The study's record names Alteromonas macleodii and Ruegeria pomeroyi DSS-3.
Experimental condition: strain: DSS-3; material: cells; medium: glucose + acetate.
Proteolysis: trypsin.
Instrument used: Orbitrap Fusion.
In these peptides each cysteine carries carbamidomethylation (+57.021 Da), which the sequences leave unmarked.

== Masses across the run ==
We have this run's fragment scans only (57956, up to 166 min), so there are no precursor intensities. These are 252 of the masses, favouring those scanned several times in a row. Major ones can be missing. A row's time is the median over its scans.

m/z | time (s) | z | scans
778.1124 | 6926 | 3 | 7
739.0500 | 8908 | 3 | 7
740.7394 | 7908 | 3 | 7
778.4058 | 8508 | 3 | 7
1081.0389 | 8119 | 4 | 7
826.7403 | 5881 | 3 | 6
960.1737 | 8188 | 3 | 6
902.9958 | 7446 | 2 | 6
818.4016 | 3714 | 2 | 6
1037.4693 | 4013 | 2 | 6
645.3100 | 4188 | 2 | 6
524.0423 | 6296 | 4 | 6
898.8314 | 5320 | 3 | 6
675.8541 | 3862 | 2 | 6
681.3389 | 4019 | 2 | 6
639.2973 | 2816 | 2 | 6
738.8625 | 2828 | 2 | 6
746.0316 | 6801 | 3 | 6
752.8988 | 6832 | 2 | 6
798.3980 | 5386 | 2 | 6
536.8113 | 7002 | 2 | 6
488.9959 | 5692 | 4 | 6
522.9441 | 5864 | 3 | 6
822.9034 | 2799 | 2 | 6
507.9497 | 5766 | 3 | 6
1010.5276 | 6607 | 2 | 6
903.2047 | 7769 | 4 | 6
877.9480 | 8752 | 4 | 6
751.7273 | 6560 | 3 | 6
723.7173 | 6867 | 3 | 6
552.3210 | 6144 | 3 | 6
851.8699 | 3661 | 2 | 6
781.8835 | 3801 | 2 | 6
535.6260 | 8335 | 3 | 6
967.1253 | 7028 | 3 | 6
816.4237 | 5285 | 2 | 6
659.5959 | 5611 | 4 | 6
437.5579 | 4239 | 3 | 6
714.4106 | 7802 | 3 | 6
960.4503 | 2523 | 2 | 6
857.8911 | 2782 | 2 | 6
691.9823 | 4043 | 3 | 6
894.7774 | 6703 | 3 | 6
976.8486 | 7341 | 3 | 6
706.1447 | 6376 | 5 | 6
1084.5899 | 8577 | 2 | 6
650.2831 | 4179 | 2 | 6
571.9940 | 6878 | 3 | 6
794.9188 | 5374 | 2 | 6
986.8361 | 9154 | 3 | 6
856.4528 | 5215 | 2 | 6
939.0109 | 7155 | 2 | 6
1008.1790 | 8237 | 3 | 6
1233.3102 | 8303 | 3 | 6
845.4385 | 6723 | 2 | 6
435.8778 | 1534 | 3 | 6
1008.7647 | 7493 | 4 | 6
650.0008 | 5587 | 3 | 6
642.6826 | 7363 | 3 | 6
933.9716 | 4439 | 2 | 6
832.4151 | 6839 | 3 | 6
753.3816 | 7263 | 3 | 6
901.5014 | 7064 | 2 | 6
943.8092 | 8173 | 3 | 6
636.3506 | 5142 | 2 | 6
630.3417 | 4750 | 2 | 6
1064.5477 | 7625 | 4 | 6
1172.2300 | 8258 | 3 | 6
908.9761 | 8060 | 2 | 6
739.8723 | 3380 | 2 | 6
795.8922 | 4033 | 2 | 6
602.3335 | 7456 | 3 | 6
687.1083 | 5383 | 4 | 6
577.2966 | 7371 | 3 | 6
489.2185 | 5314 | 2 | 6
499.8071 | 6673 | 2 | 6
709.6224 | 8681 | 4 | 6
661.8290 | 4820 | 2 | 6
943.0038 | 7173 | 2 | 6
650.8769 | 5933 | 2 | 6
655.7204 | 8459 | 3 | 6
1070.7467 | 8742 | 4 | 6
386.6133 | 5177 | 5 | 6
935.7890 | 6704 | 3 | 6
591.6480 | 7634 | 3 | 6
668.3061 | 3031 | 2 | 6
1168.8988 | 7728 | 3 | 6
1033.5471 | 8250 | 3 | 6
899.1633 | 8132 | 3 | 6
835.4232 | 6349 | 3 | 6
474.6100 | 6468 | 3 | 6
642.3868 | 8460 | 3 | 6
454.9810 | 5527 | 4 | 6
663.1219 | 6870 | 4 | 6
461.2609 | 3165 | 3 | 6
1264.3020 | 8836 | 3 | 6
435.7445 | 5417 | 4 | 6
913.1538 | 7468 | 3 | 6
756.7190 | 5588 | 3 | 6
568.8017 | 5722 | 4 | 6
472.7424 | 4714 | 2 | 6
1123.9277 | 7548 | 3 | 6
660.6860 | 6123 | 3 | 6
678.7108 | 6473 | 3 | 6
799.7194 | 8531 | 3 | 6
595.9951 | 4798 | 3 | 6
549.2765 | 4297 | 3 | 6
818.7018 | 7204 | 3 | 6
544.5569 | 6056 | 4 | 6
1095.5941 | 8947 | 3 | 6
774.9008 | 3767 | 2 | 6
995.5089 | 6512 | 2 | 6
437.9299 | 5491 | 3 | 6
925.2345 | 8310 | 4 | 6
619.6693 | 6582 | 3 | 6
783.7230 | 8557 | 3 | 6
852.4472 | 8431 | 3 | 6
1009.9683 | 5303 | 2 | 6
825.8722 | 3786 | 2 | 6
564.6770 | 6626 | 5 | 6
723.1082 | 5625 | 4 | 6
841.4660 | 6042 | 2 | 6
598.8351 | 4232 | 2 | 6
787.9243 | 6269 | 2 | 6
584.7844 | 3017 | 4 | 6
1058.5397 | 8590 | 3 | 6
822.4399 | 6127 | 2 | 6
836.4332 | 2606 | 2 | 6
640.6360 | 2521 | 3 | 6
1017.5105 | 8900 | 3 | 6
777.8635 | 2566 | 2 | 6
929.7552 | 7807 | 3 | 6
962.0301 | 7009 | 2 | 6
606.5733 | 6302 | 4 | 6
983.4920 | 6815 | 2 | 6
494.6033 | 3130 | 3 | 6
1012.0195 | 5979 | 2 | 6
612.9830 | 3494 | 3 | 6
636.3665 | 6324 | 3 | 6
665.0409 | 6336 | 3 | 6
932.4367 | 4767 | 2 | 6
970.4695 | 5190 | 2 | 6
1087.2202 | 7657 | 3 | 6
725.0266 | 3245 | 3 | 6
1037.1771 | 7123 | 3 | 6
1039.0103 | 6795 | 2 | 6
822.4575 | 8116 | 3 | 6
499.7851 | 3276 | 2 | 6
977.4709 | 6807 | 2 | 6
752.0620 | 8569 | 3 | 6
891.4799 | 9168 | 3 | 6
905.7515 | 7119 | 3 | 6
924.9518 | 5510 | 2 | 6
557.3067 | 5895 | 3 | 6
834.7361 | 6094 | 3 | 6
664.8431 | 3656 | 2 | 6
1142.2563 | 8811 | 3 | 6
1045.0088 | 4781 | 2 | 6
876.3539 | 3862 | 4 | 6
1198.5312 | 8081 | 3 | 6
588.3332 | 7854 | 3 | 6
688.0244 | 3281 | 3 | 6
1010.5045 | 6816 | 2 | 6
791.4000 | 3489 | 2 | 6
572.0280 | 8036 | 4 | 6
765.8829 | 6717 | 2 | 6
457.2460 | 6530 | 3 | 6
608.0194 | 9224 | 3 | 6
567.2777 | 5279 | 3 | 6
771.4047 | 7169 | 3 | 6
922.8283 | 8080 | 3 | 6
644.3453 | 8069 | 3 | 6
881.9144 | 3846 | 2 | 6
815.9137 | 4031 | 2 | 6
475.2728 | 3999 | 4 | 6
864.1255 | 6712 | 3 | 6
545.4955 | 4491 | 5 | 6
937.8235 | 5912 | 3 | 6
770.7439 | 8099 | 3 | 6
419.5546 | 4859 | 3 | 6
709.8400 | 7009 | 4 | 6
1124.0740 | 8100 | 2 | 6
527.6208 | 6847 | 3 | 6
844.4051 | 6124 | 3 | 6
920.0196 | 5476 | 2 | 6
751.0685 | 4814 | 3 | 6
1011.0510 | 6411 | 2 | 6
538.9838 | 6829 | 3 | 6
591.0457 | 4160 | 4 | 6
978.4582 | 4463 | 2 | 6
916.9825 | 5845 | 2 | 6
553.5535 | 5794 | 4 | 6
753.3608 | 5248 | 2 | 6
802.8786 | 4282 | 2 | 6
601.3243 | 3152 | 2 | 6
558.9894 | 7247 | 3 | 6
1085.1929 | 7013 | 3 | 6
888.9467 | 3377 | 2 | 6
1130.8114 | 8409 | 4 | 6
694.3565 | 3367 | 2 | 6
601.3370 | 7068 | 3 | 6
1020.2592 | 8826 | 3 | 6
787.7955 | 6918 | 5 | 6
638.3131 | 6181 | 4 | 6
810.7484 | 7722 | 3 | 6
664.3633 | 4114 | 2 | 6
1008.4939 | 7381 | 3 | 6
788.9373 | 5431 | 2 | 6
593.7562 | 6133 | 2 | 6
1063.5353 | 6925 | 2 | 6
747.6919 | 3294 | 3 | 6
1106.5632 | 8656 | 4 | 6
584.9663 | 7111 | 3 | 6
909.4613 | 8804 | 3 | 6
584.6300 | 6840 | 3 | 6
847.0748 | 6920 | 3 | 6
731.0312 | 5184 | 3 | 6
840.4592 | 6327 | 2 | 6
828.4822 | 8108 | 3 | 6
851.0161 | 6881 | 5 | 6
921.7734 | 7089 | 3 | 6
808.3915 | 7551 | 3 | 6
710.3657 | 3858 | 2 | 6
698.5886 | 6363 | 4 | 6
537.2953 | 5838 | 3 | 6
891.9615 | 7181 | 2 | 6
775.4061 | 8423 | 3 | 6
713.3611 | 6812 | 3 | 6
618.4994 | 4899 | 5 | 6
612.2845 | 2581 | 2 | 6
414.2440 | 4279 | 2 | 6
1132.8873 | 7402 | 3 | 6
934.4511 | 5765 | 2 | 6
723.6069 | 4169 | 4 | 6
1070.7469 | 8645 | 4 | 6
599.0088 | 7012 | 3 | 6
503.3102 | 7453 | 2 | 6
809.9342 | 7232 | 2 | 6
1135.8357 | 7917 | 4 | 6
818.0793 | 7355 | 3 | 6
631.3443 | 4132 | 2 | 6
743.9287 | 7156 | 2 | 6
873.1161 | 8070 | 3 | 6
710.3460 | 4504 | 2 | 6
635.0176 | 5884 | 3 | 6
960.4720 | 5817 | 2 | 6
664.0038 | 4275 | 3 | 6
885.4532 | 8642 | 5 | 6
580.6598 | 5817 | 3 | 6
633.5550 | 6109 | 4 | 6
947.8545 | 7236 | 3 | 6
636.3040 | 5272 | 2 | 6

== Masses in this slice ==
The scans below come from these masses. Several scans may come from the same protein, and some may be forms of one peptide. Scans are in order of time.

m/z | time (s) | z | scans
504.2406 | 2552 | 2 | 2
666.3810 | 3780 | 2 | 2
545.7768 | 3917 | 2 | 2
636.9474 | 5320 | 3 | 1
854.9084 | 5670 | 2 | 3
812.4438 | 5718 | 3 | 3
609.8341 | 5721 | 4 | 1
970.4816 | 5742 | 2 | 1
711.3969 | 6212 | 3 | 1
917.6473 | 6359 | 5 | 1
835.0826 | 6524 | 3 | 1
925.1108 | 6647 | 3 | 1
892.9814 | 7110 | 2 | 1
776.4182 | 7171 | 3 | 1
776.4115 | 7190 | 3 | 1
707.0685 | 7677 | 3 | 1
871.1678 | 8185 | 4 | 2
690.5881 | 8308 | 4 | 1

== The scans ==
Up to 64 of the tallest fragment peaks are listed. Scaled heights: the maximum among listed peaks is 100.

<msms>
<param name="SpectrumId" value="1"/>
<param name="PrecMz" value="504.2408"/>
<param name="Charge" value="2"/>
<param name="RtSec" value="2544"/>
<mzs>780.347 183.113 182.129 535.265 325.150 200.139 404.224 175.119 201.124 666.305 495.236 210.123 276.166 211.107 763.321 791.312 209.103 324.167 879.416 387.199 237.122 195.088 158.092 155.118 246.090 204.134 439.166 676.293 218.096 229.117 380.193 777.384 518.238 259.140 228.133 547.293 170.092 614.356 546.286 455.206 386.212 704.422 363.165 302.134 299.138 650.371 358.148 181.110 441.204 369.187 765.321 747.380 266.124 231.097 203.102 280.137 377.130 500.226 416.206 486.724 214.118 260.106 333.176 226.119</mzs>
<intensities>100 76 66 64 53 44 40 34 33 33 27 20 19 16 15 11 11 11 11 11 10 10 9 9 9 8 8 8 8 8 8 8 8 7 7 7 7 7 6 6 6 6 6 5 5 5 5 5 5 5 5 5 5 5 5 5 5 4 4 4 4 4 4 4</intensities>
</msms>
Fragment assignments: y1 +R (175.119), y2 +T (276.166), y3 +Q (404.224), y4 +M (535.265), y5 +M (666.305), y6 +N (780.347), y7 +V (879.416), b2 +QV (228.133), y1-17 (158.092), y2-17 (259.140), y3-18 (386.212), y3-17 (387.199), y4-17 (518.238), y6-17 (763.321), b2-18 (210.123), b2-17 (211.107), b3-18 (324.167), b3-17 (325.150), b4-18 (455.206), a2 (200.139), prec-18(2+) (495.236), internal VN (214.118), internal NM-28 (218.096), internal NM (246.090), internal MQ (260.106), internal NMM (377.130)
Assignment: QVNMMQTR, probability 99%
From: Type II DNA modification methyltransferase, putative (SPO0929, Q5LUX3)

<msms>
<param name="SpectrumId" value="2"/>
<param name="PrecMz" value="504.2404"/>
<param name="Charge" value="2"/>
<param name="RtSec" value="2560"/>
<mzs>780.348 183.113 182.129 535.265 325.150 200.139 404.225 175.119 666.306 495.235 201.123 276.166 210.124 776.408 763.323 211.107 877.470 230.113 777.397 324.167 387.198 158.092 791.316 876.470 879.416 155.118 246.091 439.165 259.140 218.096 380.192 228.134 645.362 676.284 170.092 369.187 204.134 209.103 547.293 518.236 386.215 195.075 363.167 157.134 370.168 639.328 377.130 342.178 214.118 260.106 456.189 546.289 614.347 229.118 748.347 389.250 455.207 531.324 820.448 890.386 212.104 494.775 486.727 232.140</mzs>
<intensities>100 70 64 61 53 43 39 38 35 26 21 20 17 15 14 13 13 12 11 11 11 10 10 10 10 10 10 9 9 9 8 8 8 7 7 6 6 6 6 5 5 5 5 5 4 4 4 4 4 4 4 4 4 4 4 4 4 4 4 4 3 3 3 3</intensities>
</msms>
The same precursor as scan 1 and at about the same time. Shared peaks include scan 1's b2, y1, y2, y3, y4, y5, y6 and y7.
Fragment assignments: y1 +R (175.119), y2 +T (276.166), y3 +Q (404.225), y4 +M (535.265), y5 +M (666.306), y6 +N (780.348), y7 +V (879.416), b2 +QV (228.134), b3 +N (342.178), y1-17 (158.092), y2-17 (259.140), y3-18 (386.215), y3-17 (387.198), y4-17 (518.236), y6-17 (763.323), b2-18 (210.124), b2-17 (211.107), b3-18 (324.167), b3-17 (325.150), b4-18 (455.207), b4-17 (456.189), a2 (200.139), prec-18(2+) (495.235), internal QT-18 (212.104), internal VN (214.118), internal NM-28 (218.096), internal QT (230.113), internal NM (246.091), internal MQ (260.106), internal NMM (377.130)
Assignment: QVNMMQTR, probability 99%
From: Type II DNA modification methyltransferase, putative (SPO0929, Q5LUX3)

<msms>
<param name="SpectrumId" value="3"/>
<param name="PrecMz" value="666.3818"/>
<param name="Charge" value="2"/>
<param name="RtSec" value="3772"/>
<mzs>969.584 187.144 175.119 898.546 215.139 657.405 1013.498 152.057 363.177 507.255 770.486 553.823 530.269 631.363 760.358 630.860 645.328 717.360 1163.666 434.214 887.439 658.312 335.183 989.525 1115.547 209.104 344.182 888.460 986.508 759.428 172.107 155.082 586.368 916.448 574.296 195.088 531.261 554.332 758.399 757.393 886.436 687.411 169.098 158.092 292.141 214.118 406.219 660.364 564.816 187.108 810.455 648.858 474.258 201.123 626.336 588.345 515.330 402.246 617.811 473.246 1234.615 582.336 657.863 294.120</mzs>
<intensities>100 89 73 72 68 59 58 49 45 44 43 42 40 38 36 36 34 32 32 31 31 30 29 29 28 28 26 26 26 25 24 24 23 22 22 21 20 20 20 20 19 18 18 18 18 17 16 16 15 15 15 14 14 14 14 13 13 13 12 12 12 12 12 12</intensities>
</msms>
Fragment assignments: y1 +R (175.119), y4 +GVA (402.246), y5 +L (515.330), y6 +A (586.368), y7 +A (657.405), y8 +L (770.486), y9 +Q (898.546), y10 +A (969.584), y11(2+) +H (553.823), y12 +G (1163.666), y12(2+) (582.336), y13(2+) +P (630.860), b2 +AP (169.098), b4 +GH (363.177), b5 +A (434.214), y1-17 (158.092), a4 (335.183), a5 (406.219), prec-17(2+) (657.863), internal PGH (292.141), y13(2+) M+1 (631.363)
Assignment: APGHAQLAALGVAR, probability 99%
From: Uncharacterized protein (SPO3312, Q5LNA0)
Probable second peptide in the scan: TLEVEVQGPGSGR (2+), giving b2 (215.139), b3 (344.182), y5 (473.246), y6 (530.269), y8 (757.393), y9 (886.436)

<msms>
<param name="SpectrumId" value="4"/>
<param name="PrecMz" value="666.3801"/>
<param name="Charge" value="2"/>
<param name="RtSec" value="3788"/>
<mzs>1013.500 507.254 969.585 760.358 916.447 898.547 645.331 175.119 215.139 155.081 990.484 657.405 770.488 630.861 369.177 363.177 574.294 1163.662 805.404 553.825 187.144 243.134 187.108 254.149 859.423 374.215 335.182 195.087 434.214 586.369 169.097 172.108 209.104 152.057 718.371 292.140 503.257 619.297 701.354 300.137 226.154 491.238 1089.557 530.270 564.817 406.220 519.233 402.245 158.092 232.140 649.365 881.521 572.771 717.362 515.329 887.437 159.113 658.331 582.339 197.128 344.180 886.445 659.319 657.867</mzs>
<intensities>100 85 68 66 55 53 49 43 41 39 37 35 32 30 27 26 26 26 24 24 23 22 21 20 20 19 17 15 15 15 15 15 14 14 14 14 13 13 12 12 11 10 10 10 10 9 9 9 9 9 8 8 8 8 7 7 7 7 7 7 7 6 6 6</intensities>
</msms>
Same precursor as scan 3 and at about the same time. The peaks in common include that scan's y7, y8, y9, y10, y11(2+), y12, y12(2+) and y13(2+).
Fragment assignments: y1 +R (175.119), y4 +GVA (402.245), y5 +L (515.329), y6 +A (586.369), y7 +A (657.405), y8 +L (770.488), y9 +Q (898.547), y10 +A (969.585), y11(2+) +H (553.825), y12 +G (1163.662), y12(2+) (582.339), y13(2+) +P (630.861), b2 +AP (169.097), b4 +GH (363.177), b5 +A (434.214), y1-17 (158.092), y9-17 (881.521), b7-17 (658.331), a4 (335.182), a5 (406.220), prec-17(2+) (657.867), internal PGH (292.140), internal PGHAQ (491.238)
Assignment: APGHAQLAALGVAR, probability 99%
From: Uncharacterized protein (SPO3312, Q5LNA0)
Probable second peptide in the scan: VSMPGVDAAEAQR (2+), giving b2 (187.108), y3 (374.215), y4 (503.257), y5 (574.294), y6 (645.331), y7 (760.358), y8 (859.423), y9 (916.447), y10 (1013.500)

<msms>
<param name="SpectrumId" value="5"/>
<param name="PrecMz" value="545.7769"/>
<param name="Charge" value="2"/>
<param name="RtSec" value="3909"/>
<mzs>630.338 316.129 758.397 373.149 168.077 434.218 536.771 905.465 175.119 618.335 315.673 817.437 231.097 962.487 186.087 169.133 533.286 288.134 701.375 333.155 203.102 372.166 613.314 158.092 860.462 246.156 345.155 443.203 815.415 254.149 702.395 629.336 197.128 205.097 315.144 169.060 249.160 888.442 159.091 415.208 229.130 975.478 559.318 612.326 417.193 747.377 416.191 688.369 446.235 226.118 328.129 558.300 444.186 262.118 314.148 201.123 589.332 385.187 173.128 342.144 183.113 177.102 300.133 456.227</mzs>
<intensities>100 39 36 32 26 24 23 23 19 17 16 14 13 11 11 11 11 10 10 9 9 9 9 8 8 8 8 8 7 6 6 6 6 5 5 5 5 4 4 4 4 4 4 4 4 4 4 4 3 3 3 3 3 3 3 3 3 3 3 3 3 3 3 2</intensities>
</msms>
Fragment assignments: y1 +R (175.119), y2 +A (246.156), y4 +GM (434.218), y5 +V (533.286), y6 +P (630.338), y6(2+) (315.673), y7 +A (701.375), y8 +G (758.397), y9 +F (905.465), y10 +G (962.487), b2 +QG (186.087), b3 +F (333.155), y2-17 (229.130), y4-17 (417.193), y6-17 (613.314), y9-17 (888.442), b2-18 (168.077), b2-17 (169.060), b3-18 (315.144), b3-17 (316.129), b4-18 (372.166), b4-17 (373.149), b5-18 (443.203), b5-17 (444.186), a2 (158.092), prec-18(2+) (536.771), internal PV-28 (169.133), internal GF-28 (177.102), internal PV (197.128), internal GF (205.097), internal GAP (226.118), internal PVG (254.149), internal GFG (262.118), internal PVGM (385.187), internal PVGMA (456.227)
Assignment: QGFGAPVGMAR, probability 99%
From: Peptidoglycan binding-like domain-containing protein (SPO2746, Q5LPV3)

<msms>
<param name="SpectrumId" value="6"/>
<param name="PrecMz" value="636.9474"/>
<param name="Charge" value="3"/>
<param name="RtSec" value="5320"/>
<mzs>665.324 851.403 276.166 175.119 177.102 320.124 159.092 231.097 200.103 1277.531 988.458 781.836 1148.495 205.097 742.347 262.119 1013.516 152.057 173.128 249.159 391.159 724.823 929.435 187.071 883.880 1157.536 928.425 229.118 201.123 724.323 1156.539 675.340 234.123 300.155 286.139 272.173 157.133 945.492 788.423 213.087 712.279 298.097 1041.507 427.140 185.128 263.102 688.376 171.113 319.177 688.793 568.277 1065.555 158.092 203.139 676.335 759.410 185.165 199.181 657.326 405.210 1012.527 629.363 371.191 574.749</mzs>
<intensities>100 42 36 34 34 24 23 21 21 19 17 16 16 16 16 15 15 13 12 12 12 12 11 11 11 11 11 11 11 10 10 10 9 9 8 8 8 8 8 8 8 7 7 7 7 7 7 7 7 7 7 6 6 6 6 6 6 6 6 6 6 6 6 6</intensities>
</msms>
Fragment assignments: y1 +R (175.119), y2 +T (276.166), y3 +E (405.210), y4 +Y (568.277), y5 +P (665.324), y6 +W (851.403), y7 +H (988.458), y8 +C (1148.495), y8(2+) (574.749), y9 +E (1277.531), y11(2+) +AV (724.323), y12(2+) +D (781.836), y14(2+) +GF (883.880), b3 +AAG (200.103), y1-17 (158.092), internal AV (171.113), internal GF-28 (177.102), internal DA (187.071), internal VE-28 (201.123), internal GF (205.097), internal VE (229.118), internal FD (263.102), internal DAV (286.139), internal CH (298.097), internal AVE (300.155), internal GFD (320.124), internal AGFD (391.159), internal ECH (427.140), Imm-W (159.092), y11(2+) M+1 (724.823)
Assignment: AAGFDAVECHWPYETR, probability 99%
From: Hydroxypyruvate isomerase, putative (SPO2563, Q5LQC9)
Probable second peptide in the scan: REDGNIGWIDP (2+), giving y2 (231.097), b7 (742.347), b8 (928.425), b9 (1041.507), b10 (1156.539)

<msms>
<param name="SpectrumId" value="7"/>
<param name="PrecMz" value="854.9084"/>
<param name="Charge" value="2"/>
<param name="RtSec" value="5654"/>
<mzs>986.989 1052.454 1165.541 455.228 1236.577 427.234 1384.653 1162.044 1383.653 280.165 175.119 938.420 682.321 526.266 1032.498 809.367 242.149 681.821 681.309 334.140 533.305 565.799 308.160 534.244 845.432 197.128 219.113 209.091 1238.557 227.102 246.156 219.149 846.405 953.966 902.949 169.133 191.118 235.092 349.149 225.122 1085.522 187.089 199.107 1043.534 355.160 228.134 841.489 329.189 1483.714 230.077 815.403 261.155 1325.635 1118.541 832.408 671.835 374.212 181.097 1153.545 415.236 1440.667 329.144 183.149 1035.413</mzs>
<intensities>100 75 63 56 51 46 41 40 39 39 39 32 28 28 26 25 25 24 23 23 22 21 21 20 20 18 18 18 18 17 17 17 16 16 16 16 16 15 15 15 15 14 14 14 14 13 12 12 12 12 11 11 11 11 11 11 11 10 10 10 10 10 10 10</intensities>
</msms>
Fragment assignments: y1 +R (175.119), y2 +A (246.156), y3 +Q (374.212), y4 +C (534.244), y5 +F (681.309), y6 +Q (809.367), y7 +E (938.420), y8 +N (1052.454), y9 +L (1165.541), y10 +A (1236.577), y11 +F (1383.653), b2 +EP (227.102), b2-18 (209.091), b3-18 (308.160), b4-18 (455.228), b5-18 (526.266), a2 (199.107), internal PVFA (415.236), y11 M+1 (1384.653)
Assignment: EPVFALNEQFCQAR, probability 99%
From: Peptidoglycan binding-like domain-containing protein (SPO2746, Q5LPV3)

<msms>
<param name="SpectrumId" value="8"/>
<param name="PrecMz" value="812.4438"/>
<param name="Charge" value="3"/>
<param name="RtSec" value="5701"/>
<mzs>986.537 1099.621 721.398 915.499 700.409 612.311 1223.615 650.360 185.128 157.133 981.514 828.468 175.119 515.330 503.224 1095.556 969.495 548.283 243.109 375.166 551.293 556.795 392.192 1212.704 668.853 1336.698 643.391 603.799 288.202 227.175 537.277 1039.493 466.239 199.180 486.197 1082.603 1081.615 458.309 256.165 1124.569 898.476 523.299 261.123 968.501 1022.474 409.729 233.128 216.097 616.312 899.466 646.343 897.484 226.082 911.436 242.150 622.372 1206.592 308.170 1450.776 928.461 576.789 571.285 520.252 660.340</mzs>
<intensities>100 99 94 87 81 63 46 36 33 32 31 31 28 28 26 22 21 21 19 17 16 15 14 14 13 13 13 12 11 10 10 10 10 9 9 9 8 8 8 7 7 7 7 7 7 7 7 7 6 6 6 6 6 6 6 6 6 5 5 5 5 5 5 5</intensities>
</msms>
Fragment assignments: y1 +R (175.119), y2 +L (288.202), y4 +GL (458.309), y5 +G (515.330), y6 +Q (643.391), y7 +G (700.409), y8 +Q (828.468), y9 +S (915.499), y10 +A (986.537), y11 +L (1099.621), y12 +I (1212.704), b2 +AL (185.128), b3 +A (256.165), b6 +SAH (551.293), b7 +V (650.360), b8 +A (721.398), b9(2+) +P (409.729), b10 +Y (981.514), b11 +N (1095.556), b11(2+) (548.283), b12 +Q (1223.615), b12(2+) (612.311), b13 +I (1336.698), b13(2+) (668.853), y9-18 (897.484), y9-17 (898.476), y11-18 (1081.615), y11-17 (1082.603), b12-17 (1206.592), b12-17(2+) (603.799), b13-17(2+) (660.340), a2 (157.133), a6 (523.299), internal IL-28 (199.180), internal SQ (216.097), internal IL (227.175), internal PY-28 (233.128), internal QI (242.150), internal NQ (243.109), internal PY (261.123), internal AHV (308.170), internal PYN (375.166), internal PYNQ (503.224), internal PYNQI (616.312)
Assignment: ALASAHVAPYNQILASQGQGGLLR, probability 99%
From: Peptidoglycan binding-like domain-containing protein (SPO2746, Q5LPV3)

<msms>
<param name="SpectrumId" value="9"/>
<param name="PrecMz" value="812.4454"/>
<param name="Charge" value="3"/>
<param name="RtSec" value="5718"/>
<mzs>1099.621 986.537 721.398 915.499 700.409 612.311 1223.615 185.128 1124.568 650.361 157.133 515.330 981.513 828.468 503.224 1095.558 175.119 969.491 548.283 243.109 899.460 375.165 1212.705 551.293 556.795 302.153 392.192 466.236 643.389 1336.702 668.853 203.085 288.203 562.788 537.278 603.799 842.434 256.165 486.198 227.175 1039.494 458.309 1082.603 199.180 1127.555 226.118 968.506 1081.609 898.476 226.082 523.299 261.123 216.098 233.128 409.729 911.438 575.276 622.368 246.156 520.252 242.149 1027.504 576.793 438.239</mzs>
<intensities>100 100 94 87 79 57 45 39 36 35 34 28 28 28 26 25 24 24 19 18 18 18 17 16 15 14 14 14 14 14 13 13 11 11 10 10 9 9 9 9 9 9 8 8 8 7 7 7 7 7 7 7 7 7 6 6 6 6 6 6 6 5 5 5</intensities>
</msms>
The same precursor as scan 8 and at about the same time. The peaks in common include that scan's y5, y6, y7, y8, y9, y10, y11 and y12.
Fragment assignments: y1 +R (175.119), y2 +L (288.203), y4 +GL (458.309), y5 +G (515.330), y6 +Q (643.389), y7 +G (700.409), y8 +Q (828.468), y9 +S (915.499), y10 +A (986.537), y11 +L (1099.621), y12 +I (1212.705), b2 +AL (185.128), b3 +A (256.165), b6 +SAH (551.293), b7 +V (650.361), b8 +A (721.398), b9(2+) +P (409.729), b10 +Y (981.513), b11 +N (1095.558), b11(2+) (548.283), b12 +Q (1223.615), b12(2+) (612.311), b13 +I (1336.702), b13(2+) (668.853), y9-17 (898.476), y11-18 (1081.609), y11-17 (1082.603), b12-17(2+) (603.799), a2 (157.133), a6 (523.299), a7 (622.368), internal IL-28 (199.180), internal SQ (216.098), internal IL (227.175), internal PY-28 (233.128), internal QI (242.149), internal NQ (243.109), internal PY (261.123), internal PYN (375.165), internal PYNQ (503.224)
Assignment: ALASAHVAPYNQILASQGQGGLLR, probability 99%
From: Peptidoglycan binding-like domain-containing protein (SPO2746, Q5LPV3)

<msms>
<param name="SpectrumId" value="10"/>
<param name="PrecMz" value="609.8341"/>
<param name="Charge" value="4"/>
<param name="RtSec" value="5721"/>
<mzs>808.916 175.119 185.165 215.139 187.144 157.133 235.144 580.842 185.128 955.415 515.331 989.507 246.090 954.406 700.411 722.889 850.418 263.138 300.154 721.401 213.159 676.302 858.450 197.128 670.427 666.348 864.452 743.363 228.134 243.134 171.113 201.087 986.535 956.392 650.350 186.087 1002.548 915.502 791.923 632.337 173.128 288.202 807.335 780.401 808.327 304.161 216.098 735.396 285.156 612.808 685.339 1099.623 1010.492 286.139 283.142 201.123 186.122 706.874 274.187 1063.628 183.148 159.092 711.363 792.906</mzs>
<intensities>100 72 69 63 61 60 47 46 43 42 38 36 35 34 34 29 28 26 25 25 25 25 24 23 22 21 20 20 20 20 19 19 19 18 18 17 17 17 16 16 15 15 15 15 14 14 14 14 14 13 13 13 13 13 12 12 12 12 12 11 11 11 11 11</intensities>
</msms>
Fragment assignments: y1 +R (175.119), y2 +L (288.202), y5 +GGL (515.331), y7 +GQ (700.411), y9 +SQ (915.502), y10 +A (986.535), y11 +L (1099.623), b2 +AL (185.128), b8 (721.401), b20(2+) (989.507), y19-18(2+) (1002.548), a2 (157.133), internal GGL (228.134)
Assignment: ALASAHVAPYNQILASQGQGGLLR as its M+1 isotope, probability 75% or ALASAHVAPYN(+0.98)QILASQGQGGLLR, probability 10%
Deamidation and a 13C precursor both add about 1 Da.
From: Peptidoglycan binding-like domain-containing protein (SPO2746, Q5LPV3)

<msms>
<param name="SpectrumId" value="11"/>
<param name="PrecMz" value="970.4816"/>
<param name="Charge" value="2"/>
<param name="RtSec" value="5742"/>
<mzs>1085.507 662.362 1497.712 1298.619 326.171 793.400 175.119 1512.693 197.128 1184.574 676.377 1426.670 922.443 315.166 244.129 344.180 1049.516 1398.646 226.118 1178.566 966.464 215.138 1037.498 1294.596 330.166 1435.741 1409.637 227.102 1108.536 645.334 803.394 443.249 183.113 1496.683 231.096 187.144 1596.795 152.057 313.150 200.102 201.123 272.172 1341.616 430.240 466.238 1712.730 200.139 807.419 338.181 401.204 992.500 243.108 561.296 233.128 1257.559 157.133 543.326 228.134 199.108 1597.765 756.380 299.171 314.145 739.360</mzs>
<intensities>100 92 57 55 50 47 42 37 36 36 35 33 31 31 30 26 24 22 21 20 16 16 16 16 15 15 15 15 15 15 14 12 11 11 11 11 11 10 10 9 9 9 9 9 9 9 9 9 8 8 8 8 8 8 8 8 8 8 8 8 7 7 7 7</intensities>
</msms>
Fragment assignments: y1 +R (175.119), y2 +Y (338.181), y6 (662.362), y7 +M (793.400), y8 +E (922.443), y9 +Y (1085.507), y10 +V (1184.574), y11 +N (1298.619), y12 +Q (1426.670), y13 +A (1497.712), b2 +LT (215.138), b3 +E (344.180), b4 +V (443.249), b7 +AQN (756.380), y6-17 (645.334), y12-17 (1409.637), b2-18 (197.128), b3-18 (326.171), b7-17 (739.360), a2 (187.144), internal AQ (200.102), internal GGL (228.134), internal TE (231.096), internal QN (243.108), internal VAQ (299.171), internal AQN (314.145), internal TEV (330.166), internal TEVA (401.204)
Assignment: LTEVAQNVYEMPGGLYR, probability 99%
From: TRAP dicarboxylate transporter, DctP subunit (SPO0738, Q5LVG4)

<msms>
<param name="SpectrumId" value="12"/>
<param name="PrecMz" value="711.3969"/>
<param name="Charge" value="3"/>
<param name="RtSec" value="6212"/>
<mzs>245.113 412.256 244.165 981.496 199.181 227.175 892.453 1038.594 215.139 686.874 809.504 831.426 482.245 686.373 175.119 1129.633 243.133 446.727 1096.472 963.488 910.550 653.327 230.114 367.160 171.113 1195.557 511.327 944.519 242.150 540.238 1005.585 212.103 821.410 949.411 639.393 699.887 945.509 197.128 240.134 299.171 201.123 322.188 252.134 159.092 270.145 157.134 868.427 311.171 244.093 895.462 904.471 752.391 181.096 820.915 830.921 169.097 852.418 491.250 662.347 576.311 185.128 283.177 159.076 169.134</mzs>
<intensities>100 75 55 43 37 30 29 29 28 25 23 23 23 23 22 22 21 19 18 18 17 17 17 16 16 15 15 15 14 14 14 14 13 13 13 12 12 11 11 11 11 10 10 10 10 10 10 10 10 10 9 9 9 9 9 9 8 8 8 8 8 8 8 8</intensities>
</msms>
Fragment assignments: y2 +PK (244.165), y4 +PA (412.256), y5 +V (511.327), y6 +Q (639.393), y9 +TGI (910.550), y11 +GA (1038.594), b8 (653.327), b9 +V (752.391), b12 +GTA (981.496), b11-18 (892.453), b12-18 (963.488), internal PGG (212.103), internal GTA (230.114), internal ALG (242.150), internal GIQ (299.171), internal PGGV (311.171)
Assignment: IPGGVGGDVGTALGATGIQVPAPK, probability 90%
From: TRAP dicarboxylate transporter, DctP subunit (SPO0738, Q5LVG4)

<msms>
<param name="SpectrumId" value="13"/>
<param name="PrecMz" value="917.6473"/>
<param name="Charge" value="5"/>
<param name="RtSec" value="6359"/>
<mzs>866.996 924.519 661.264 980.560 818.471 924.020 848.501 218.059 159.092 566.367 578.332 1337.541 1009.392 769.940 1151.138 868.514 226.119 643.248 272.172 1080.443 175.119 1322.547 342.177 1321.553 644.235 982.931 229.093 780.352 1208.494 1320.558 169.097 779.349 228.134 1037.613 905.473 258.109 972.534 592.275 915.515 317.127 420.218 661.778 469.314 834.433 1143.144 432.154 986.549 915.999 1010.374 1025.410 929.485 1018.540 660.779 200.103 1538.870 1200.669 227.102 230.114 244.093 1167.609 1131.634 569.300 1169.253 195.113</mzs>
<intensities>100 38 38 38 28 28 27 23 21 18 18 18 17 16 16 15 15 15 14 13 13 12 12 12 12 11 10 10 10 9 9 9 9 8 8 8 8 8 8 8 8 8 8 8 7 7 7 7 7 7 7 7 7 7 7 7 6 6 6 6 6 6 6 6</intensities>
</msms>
Fragment assignments: none
Assignment: unknown

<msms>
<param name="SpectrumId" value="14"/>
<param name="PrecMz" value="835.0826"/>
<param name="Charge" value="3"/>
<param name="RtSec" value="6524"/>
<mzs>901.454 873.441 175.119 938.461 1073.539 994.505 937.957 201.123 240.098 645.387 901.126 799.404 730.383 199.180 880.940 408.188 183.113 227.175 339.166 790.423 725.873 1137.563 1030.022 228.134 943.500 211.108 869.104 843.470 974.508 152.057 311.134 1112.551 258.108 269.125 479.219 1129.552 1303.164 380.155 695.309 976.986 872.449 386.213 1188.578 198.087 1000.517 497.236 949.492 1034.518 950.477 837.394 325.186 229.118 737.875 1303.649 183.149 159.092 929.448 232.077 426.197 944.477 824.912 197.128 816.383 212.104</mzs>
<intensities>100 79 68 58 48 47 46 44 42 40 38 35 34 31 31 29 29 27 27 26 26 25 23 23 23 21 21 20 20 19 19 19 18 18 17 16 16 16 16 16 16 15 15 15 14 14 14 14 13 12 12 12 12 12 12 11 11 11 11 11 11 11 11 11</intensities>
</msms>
Fragment assignments: y1 +R (175.119), y14(2+) (725.873), y15(2+) +F (799.404), y16(2+) +Y (880.940), y17(2+) +N (937.957), y18(2+) +L (994.505), y19(2+) +A (1030.022), y20(2+) +S (1073.539), y21(2+) +Q (1137.563), b2 +EV (229.118), y9-17 (943.500), y10-17 (1000.517), y17-17(2+) (929.448), b2-18 (211.108), b3-18 (339.166), b4-18 (426.197), b5-18 (497.236), a2 (201.123), y17(2+) M+1 (938.461)
Assignment: EVQSALNYFGYNVGTVDGSLGRR as its M+1 isotope, probability 90%
From: Peptidoglycan binding-like domain-containing protein (SPO2746, Q5LPV3)

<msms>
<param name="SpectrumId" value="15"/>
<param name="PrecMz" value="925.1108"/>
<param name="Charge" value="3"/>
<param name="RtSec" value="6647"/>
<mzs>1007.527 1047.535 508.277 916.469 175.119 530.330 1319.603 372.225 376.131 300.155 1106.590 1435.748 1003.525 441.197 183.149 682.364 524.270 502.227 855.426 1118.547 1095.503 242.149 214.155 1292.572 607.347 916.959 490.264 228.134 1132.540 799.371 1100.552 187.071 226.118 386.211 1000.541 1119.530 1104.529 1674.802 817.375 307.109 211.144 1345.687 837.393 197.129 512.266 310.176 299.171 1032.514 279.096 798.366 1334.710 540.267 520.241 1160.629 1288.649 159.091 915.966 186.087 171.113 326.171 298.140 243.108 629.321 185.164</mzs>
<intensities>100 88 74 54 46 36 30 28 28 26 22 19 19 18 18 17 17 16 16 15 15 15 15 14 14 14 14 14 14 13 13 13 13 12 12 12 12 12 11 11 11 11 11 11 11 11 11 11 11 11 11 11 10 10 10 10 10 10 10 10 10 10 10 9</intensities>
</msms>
Fragment assignments: none
Assignment: no peptide assigned
A peptide near this m/z would explain some peaks: EGLITDLVPLDAVHAER (2+), giving y1 (175.119), b2 (187.071), b3 (300.155), y6 (682.364), y9 (1007.527), y10 (1106.590), y12 (1334.710), y13 (1435.748)

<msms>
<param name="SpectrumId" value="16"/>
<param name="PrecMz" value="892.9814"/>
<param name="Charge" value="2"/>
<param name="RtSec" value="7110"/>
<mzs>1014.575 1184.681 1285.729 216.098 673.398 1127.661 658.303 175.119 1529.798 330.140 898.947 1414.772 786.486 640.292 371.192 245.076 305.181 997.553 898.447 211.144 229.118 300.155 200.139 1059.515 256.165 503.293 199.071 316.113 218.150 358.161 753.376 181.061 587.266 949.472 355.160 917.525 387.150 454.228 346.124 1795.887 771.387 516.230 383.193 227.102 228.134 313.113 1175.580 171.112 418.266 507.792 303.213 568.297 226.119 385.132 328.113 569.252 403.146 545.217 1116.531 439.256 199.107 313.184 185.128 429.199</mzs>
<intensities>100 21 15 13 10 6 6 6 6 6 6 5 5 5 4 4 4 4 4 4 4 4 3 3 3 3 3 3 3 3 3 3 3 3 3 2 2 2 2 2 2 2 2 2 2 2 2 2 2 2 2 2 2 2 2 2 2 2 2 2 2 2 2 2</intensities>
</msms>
Fragment assignments: y1 +R (175.119), y4 +NTI (503.293), y6 +GL (673.398), y7 +L (786.486), y8 +M (917.525), y9 +P (1014.575), y9(2+) (507.792), y10 +L (1127.661), y11 +G (1184.681), y12 +T (1285.729), y13 +E (1414.772), y14 +D (1529.798), b3 +AAL (256.165), b4 +D (371.192), b7 +ETG (658.303), b8 +L (771.387), y9-17 (997.553), b7-18 (640.292), b8-18 (753.376), internal GL (171.112), internal AL (185.128), internal LN-28 (200.139), internal LP (211.144), internal LN (228.134), internal LD (229.118), internal DE (245.076), internal ALD (300.155), internal DET-18 (328.113), internal DET (346.124), internal LDE (358.161), internal DETG (403.146), internal ALDE (429.199)
Assignment: AALDETGLPMLGLNTIR, probability 99%
From: Hydroxypyruvate isomerase, putative (SPO2563, Q5LQC9)
Probable second peptide in the scan: SQNLDGYTPEQIFERGEYELSAK (3+), giving b2 (216.098), y2 (218.150), y3 (305.181), b3 (330.140), y4 (418.266), y15 (1795.887)

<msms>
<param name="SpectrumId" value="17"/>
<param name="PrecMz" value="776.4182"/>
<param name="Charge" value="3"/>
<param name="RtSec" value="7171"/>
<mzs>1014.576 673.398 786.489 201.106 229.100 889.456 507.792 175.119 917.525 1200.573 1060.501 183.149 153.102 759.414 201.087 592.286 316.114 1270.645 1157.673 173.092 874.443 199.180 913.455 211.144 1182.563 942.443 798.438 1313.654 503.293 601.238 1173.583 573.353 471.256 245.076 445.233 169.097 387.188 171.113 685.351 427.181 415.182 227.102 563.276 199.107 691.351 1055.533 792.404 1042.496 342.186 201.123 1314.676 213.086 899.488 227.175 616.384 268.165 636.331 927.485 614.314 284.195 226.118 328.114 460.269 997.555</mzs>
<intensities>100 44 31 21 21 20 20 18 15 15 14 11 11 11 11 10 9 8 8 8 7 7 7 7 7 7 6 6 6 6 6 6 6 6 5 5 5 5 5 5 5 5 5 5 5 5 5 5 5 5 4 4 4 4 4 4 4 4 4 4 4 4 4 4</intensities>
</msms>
Against scan 16, the neutral mass is about 542.28 Da heavier. Shared peaks include scan 16's y1, y4, y6, y7, y8, y9 and y9(2+). Moved by the same mass: that scan's b3 to 798.438 (b8 here), b4 to 913.455 (b9 here), b7 to 1200.573 (b12 here), b8 to 1313.654 (b13 here).
Fragment assignments: y1 +R (175.119), y4 +NTI (503.293), y6 +GL (673.398), y7 +L (786.489), y8 +M (917.525), y9 +P (1014.576), y9(2+) (507.792), b2 +AE (201.087), b3 +D (316.114), b4 +V (415.182), b6 +KA (614.314), b7 +A (685.351), b8 +L (798.438), b9 +D (913.455), b10 +E (1042.496), b12 +TG (1200.573), b13 +L (1313.654), y9-17 (997.555), b11-18(2+) (563.276), b12-18 (1182.563), a2 (173.092), a4 (387.188), internal GL (171.113), internal LP-28 (183.149), internal PM-28 (201.106), internal LP (211.144), internal PM (229.100), internal ED (245.076), internal GLP (268.165), internal LGL (284.195), internal LPM (342.186)
Assignment: AEDVKAALDETGLPMLGLNTIR, probability 90%
From: Hydroxypyruvate isomerase, putative (SPO2563, Q5LQC9)

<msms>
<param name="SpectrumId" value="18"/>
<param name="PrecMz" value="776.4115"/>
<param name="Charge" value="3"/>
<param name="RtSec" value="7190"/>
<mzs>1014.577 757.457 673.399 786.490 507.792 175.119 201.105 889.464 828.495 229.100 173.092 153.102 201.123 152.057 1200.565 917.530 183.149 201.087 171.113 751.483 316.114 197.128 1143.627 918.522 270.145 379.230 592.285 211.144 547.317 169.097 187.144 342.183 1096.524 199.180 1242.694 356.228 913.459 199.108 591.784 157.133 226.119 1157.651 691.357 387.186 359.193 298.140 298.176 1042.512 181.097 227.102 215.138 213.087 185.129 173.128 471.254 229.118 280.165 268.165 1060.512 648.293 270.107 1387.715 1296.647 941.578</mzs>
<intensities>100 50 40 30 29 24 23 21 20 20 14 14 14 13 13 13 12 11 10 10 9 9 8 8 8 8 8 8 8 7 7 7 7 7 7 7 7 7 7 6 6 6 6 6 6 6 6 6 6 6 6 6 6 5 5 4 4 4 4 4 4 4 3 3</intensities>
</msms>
Same precursor as scan 17 and at about the same time. Recurring here: that scan's b10, b12, y1, y6, y7, y8, y9 and y9(2+).
Fragment assignments: y1 +R (175.119), y6 (673.399), y7 +L (786.490), y8 +M (917.530), y9 +P (1014.577), y9(2+) (507.792), b2 +AE (201.087), b3 +D (316.114), b9 (913.459), b10 +E (1042.512), b12 +TG (1200.565), b12-18(2+) (591.784), a2 (173.092), internal AL-28 (157.133), internal GL (171.113), internal LP-28 (183.149), internal AL (185.129), internal TI-28 (187.144), internal TI-18 (197.128), internal PM-28 (201.105), internal LD-28 (201.123), internal LP (211.144), internal TI (215.138), internal PM (229.100), internal LD (229.118), internal GLP (268.165), internal LPM (342.183), b12-18(2+) M+1 (592.285)
Assignment: AEDVKAALDETGLPMLGLNTIR, probability 90%
From: Hydroxypyruvate isomerase, putative (SPO2563, Q5LQC9)

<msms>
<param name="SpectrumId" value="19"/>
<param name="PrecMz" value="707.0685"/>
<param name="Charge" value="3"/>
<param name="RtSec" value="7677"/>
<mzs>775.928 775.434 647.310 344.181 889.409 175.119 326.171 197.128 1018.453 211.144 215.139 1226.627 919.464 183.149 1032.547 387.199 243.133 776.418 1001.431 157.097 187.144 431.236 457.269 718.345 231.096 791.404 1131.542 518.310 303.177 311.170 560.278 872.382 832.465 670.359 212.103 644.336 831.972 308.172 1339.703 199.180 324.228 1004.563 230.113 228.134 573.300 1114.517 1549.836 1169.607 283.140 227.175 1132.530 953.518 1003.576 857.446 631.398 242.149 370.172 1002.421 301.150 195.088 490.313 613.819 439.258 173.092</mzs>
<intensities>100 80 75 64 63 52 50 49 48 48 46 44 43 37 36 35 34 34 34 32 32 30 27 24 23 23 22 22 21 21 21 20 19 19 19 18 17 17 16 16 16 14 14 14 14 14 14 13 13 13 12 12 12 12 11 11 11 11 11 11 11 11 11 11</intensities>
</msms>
Fragment assignments: y1 +R (175.119), y3 +PD (387.199), y5 +SV (573.300), y6 +A (644.336), y7 +F (791.404), y8 +Q (919.464), y9 +I (1032.547), y10 +H (1169.607), y11 +G (1226.627), y11(2+) (613.819), y12 +I (1339.703), y12(2+) (670.359), y14 +PL (1549.836), y14(2+) (775.434), y15(2+) +L (831.972), b2 +LT (215.139), b3 +E (344.181), b4 +L (457.269), y3-17 (370.172), b2-18 (197.128), b3-18 (326.171), b4-18 (439.258), a2 (187.144), internal LP-28 (183.149), internal GH (195.088), internal LL-28 (199.180), internal LP (211.144), internal LL (227.175), internal TE (231.096), internal IQ (242.149), internal EL (243.133), internal IGH (308.172), internal LLP (324.228), internal PLIGH (518.310), y14(2+) M+1 (775.928)
Assignment: LTELLPLIGHIQFASVPDR, probability 99%
From: Hydroxypyruvate isomerase, putative (SPO2563, Q5LQC9)
Probable second peptide in the scan: GVATQIFSALLENGASEQGAR (3+), giving b2 (157.097), b3 (228.134), y3 (303.177), y4 (431.236), y5 (560.278), y6 (647.310), y7 (718.345), y9 (889.409), y10 (1018.453), y11 (1131.542)

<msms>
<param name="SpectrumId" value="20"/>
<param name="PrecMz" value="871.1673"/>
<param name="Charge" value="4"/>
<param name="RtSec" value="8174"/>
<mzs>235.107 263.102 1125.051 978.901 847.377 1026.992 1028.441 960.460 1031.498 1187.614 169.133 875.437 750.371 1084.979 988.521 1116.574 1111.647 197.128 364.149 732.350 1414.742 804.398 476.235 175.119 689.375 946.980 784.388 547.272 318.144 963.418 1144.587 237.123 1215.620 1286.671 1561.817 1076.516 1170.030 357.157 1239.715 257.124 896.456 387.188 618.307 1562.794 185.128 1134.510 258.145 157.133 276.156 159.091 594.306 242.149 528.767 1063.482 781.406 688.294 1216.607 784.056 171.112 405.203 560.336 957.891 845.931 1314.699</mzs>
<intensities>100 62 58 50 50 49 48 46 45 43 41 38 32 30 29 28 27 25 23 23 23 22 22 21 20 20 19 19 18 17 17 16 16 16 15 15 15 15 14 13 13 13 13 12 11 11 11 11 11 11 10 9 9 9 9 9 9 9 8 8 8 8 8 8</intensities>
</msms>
Fragment assignments: none
Assignment: not identified
A peptide near this m/z would explain some peaks: DFTPVCTTEFGAVAQLADEWAKR (3+), giving y1 (175.119), b2 (263.102), b3 (364.149), y5 (689.375), y6 (804.398), y7 (875.437), y8 (988.521), y9 (1116.574), y10 (1187.614), y13 (1414.742), y14 (1561.817)

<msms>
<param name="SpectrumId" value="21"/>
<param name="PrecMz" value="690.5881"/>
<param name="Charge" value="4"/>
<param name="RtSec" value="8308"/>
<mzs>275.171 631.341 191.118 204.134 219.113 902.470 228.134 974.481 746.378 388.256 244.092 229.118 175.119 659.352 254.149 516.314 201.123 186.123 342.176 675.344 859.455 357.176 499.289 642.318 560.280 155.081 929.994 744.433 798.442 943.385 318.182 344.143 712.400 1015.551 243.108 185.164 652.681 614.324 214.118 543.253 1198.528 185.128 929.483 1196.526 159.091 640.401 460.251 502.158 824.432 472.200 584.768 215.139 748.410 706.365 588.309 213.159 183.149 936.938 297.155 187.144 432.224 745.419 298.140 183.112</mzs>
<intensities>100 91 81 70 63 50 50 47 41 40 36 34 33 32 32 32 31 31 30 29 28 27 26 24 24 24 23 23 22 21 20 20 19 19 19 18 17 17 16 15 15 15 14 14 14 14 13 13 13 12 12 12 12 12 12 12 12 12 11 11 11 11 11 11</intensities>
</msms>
Fragment assignments: none
Assignment: unidentified

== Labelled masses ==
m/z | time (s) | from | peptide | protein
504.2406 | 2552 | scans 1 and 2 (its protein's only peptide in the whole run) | QVNMMQTR | Type II DNA modification methyltransferase, putative (Q5LUX3) (rests on one peptide)
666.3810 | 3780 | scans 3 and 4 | APGHAQLAALGVAR | Uncharacterized protein (Q5LNA0)
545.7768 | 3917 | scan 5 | QGFGAPVGMAR | Peptidoglycan binding-like domain-containing protein (Q5LPV3)
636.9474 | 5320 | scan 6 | AAGFDAVECHWPYETR | Hydroxypyruvate isomerase, putative (Q5LQC9)
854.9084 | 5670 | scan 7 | EPVFALNEQFCQAR | Peptidoglycan binding-like domain-containing protein (Q5LPV3)
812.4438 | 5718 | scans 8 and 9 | ALASAHVAPYNQILASQGQGGLLR | Peptidoglycan binding-like domain-containing protein (Q5LPV3)
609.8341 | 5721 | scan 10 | ALASAHVAPYNQILASQGQGGLLR as its M+1 isotope (uncertain) | Peptidoglycan binding-like domain-containing protein (Q5LPV3)
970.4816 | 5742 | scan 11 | LTEVAQNVYEMPGGLYR | TRAP dicarboxylate transporter, DctP subunit (Q5LVG4)
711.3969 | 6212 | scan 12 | IPGGVGGDVGTALGATGIQVPAPK | TRAP dicarboxylate transporter, DctP subunit (Q5LVG4)
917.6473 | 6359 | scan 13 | not assigned | -
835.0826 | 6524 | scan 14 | EVQSALNYFGYNVGTVDGSLGRR as its M+1 isotope | Peptidoglycan binding-like domain-containing protein (Q5LPV3)
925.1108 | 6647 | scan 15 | not assigned | -
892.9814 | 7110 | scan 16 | AALDETGLPMLGLNTIR | Hydroxypyruvate isomerase, putative (Q5LQC9)
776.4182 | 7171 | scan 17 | AEDVKAALDETGLPMLGLNTIR | Hydroxypyruvate isomerase, putative (Q5LQC9)
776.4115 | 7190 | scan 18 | AEDVKAALDETGLPMLGLNTIR | Hydroxypyruvate isomerase, putative (Q5LQC9)
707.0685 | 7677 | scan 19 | LTELLPLIGHIQFASVPDR | Hydroxypyruvate isomerase, putative (Q5LQC9)
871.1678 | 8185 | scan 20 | not assigned | -
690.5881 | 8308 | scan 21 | not assigned | -

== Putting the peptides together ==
- Scans 5, 7, 8, 9, 10 and 14: 4 peptides of Peptidoglycan binding-like domain-containing protein (SPO2746, Q5LPV3). These scans cover residues 76-98, 133-156, 242-255 and 366-376 of its 428 residues.
- Scans 6, 16, 17, 18 and 19: 4 peptides of Hydroxypyruvate isomerase, putative (SPO2563, Q5LQC9). These scans cover residues 26-63 and 184-202 of its 251 residues.
- Scans 11 and 12: 2 peptides of TRAP dicarboxylate transporter, DctP subunit (SPO0738, Q5LVG4). These scans cover residues 169-192 and 217-233 of its 339 residues.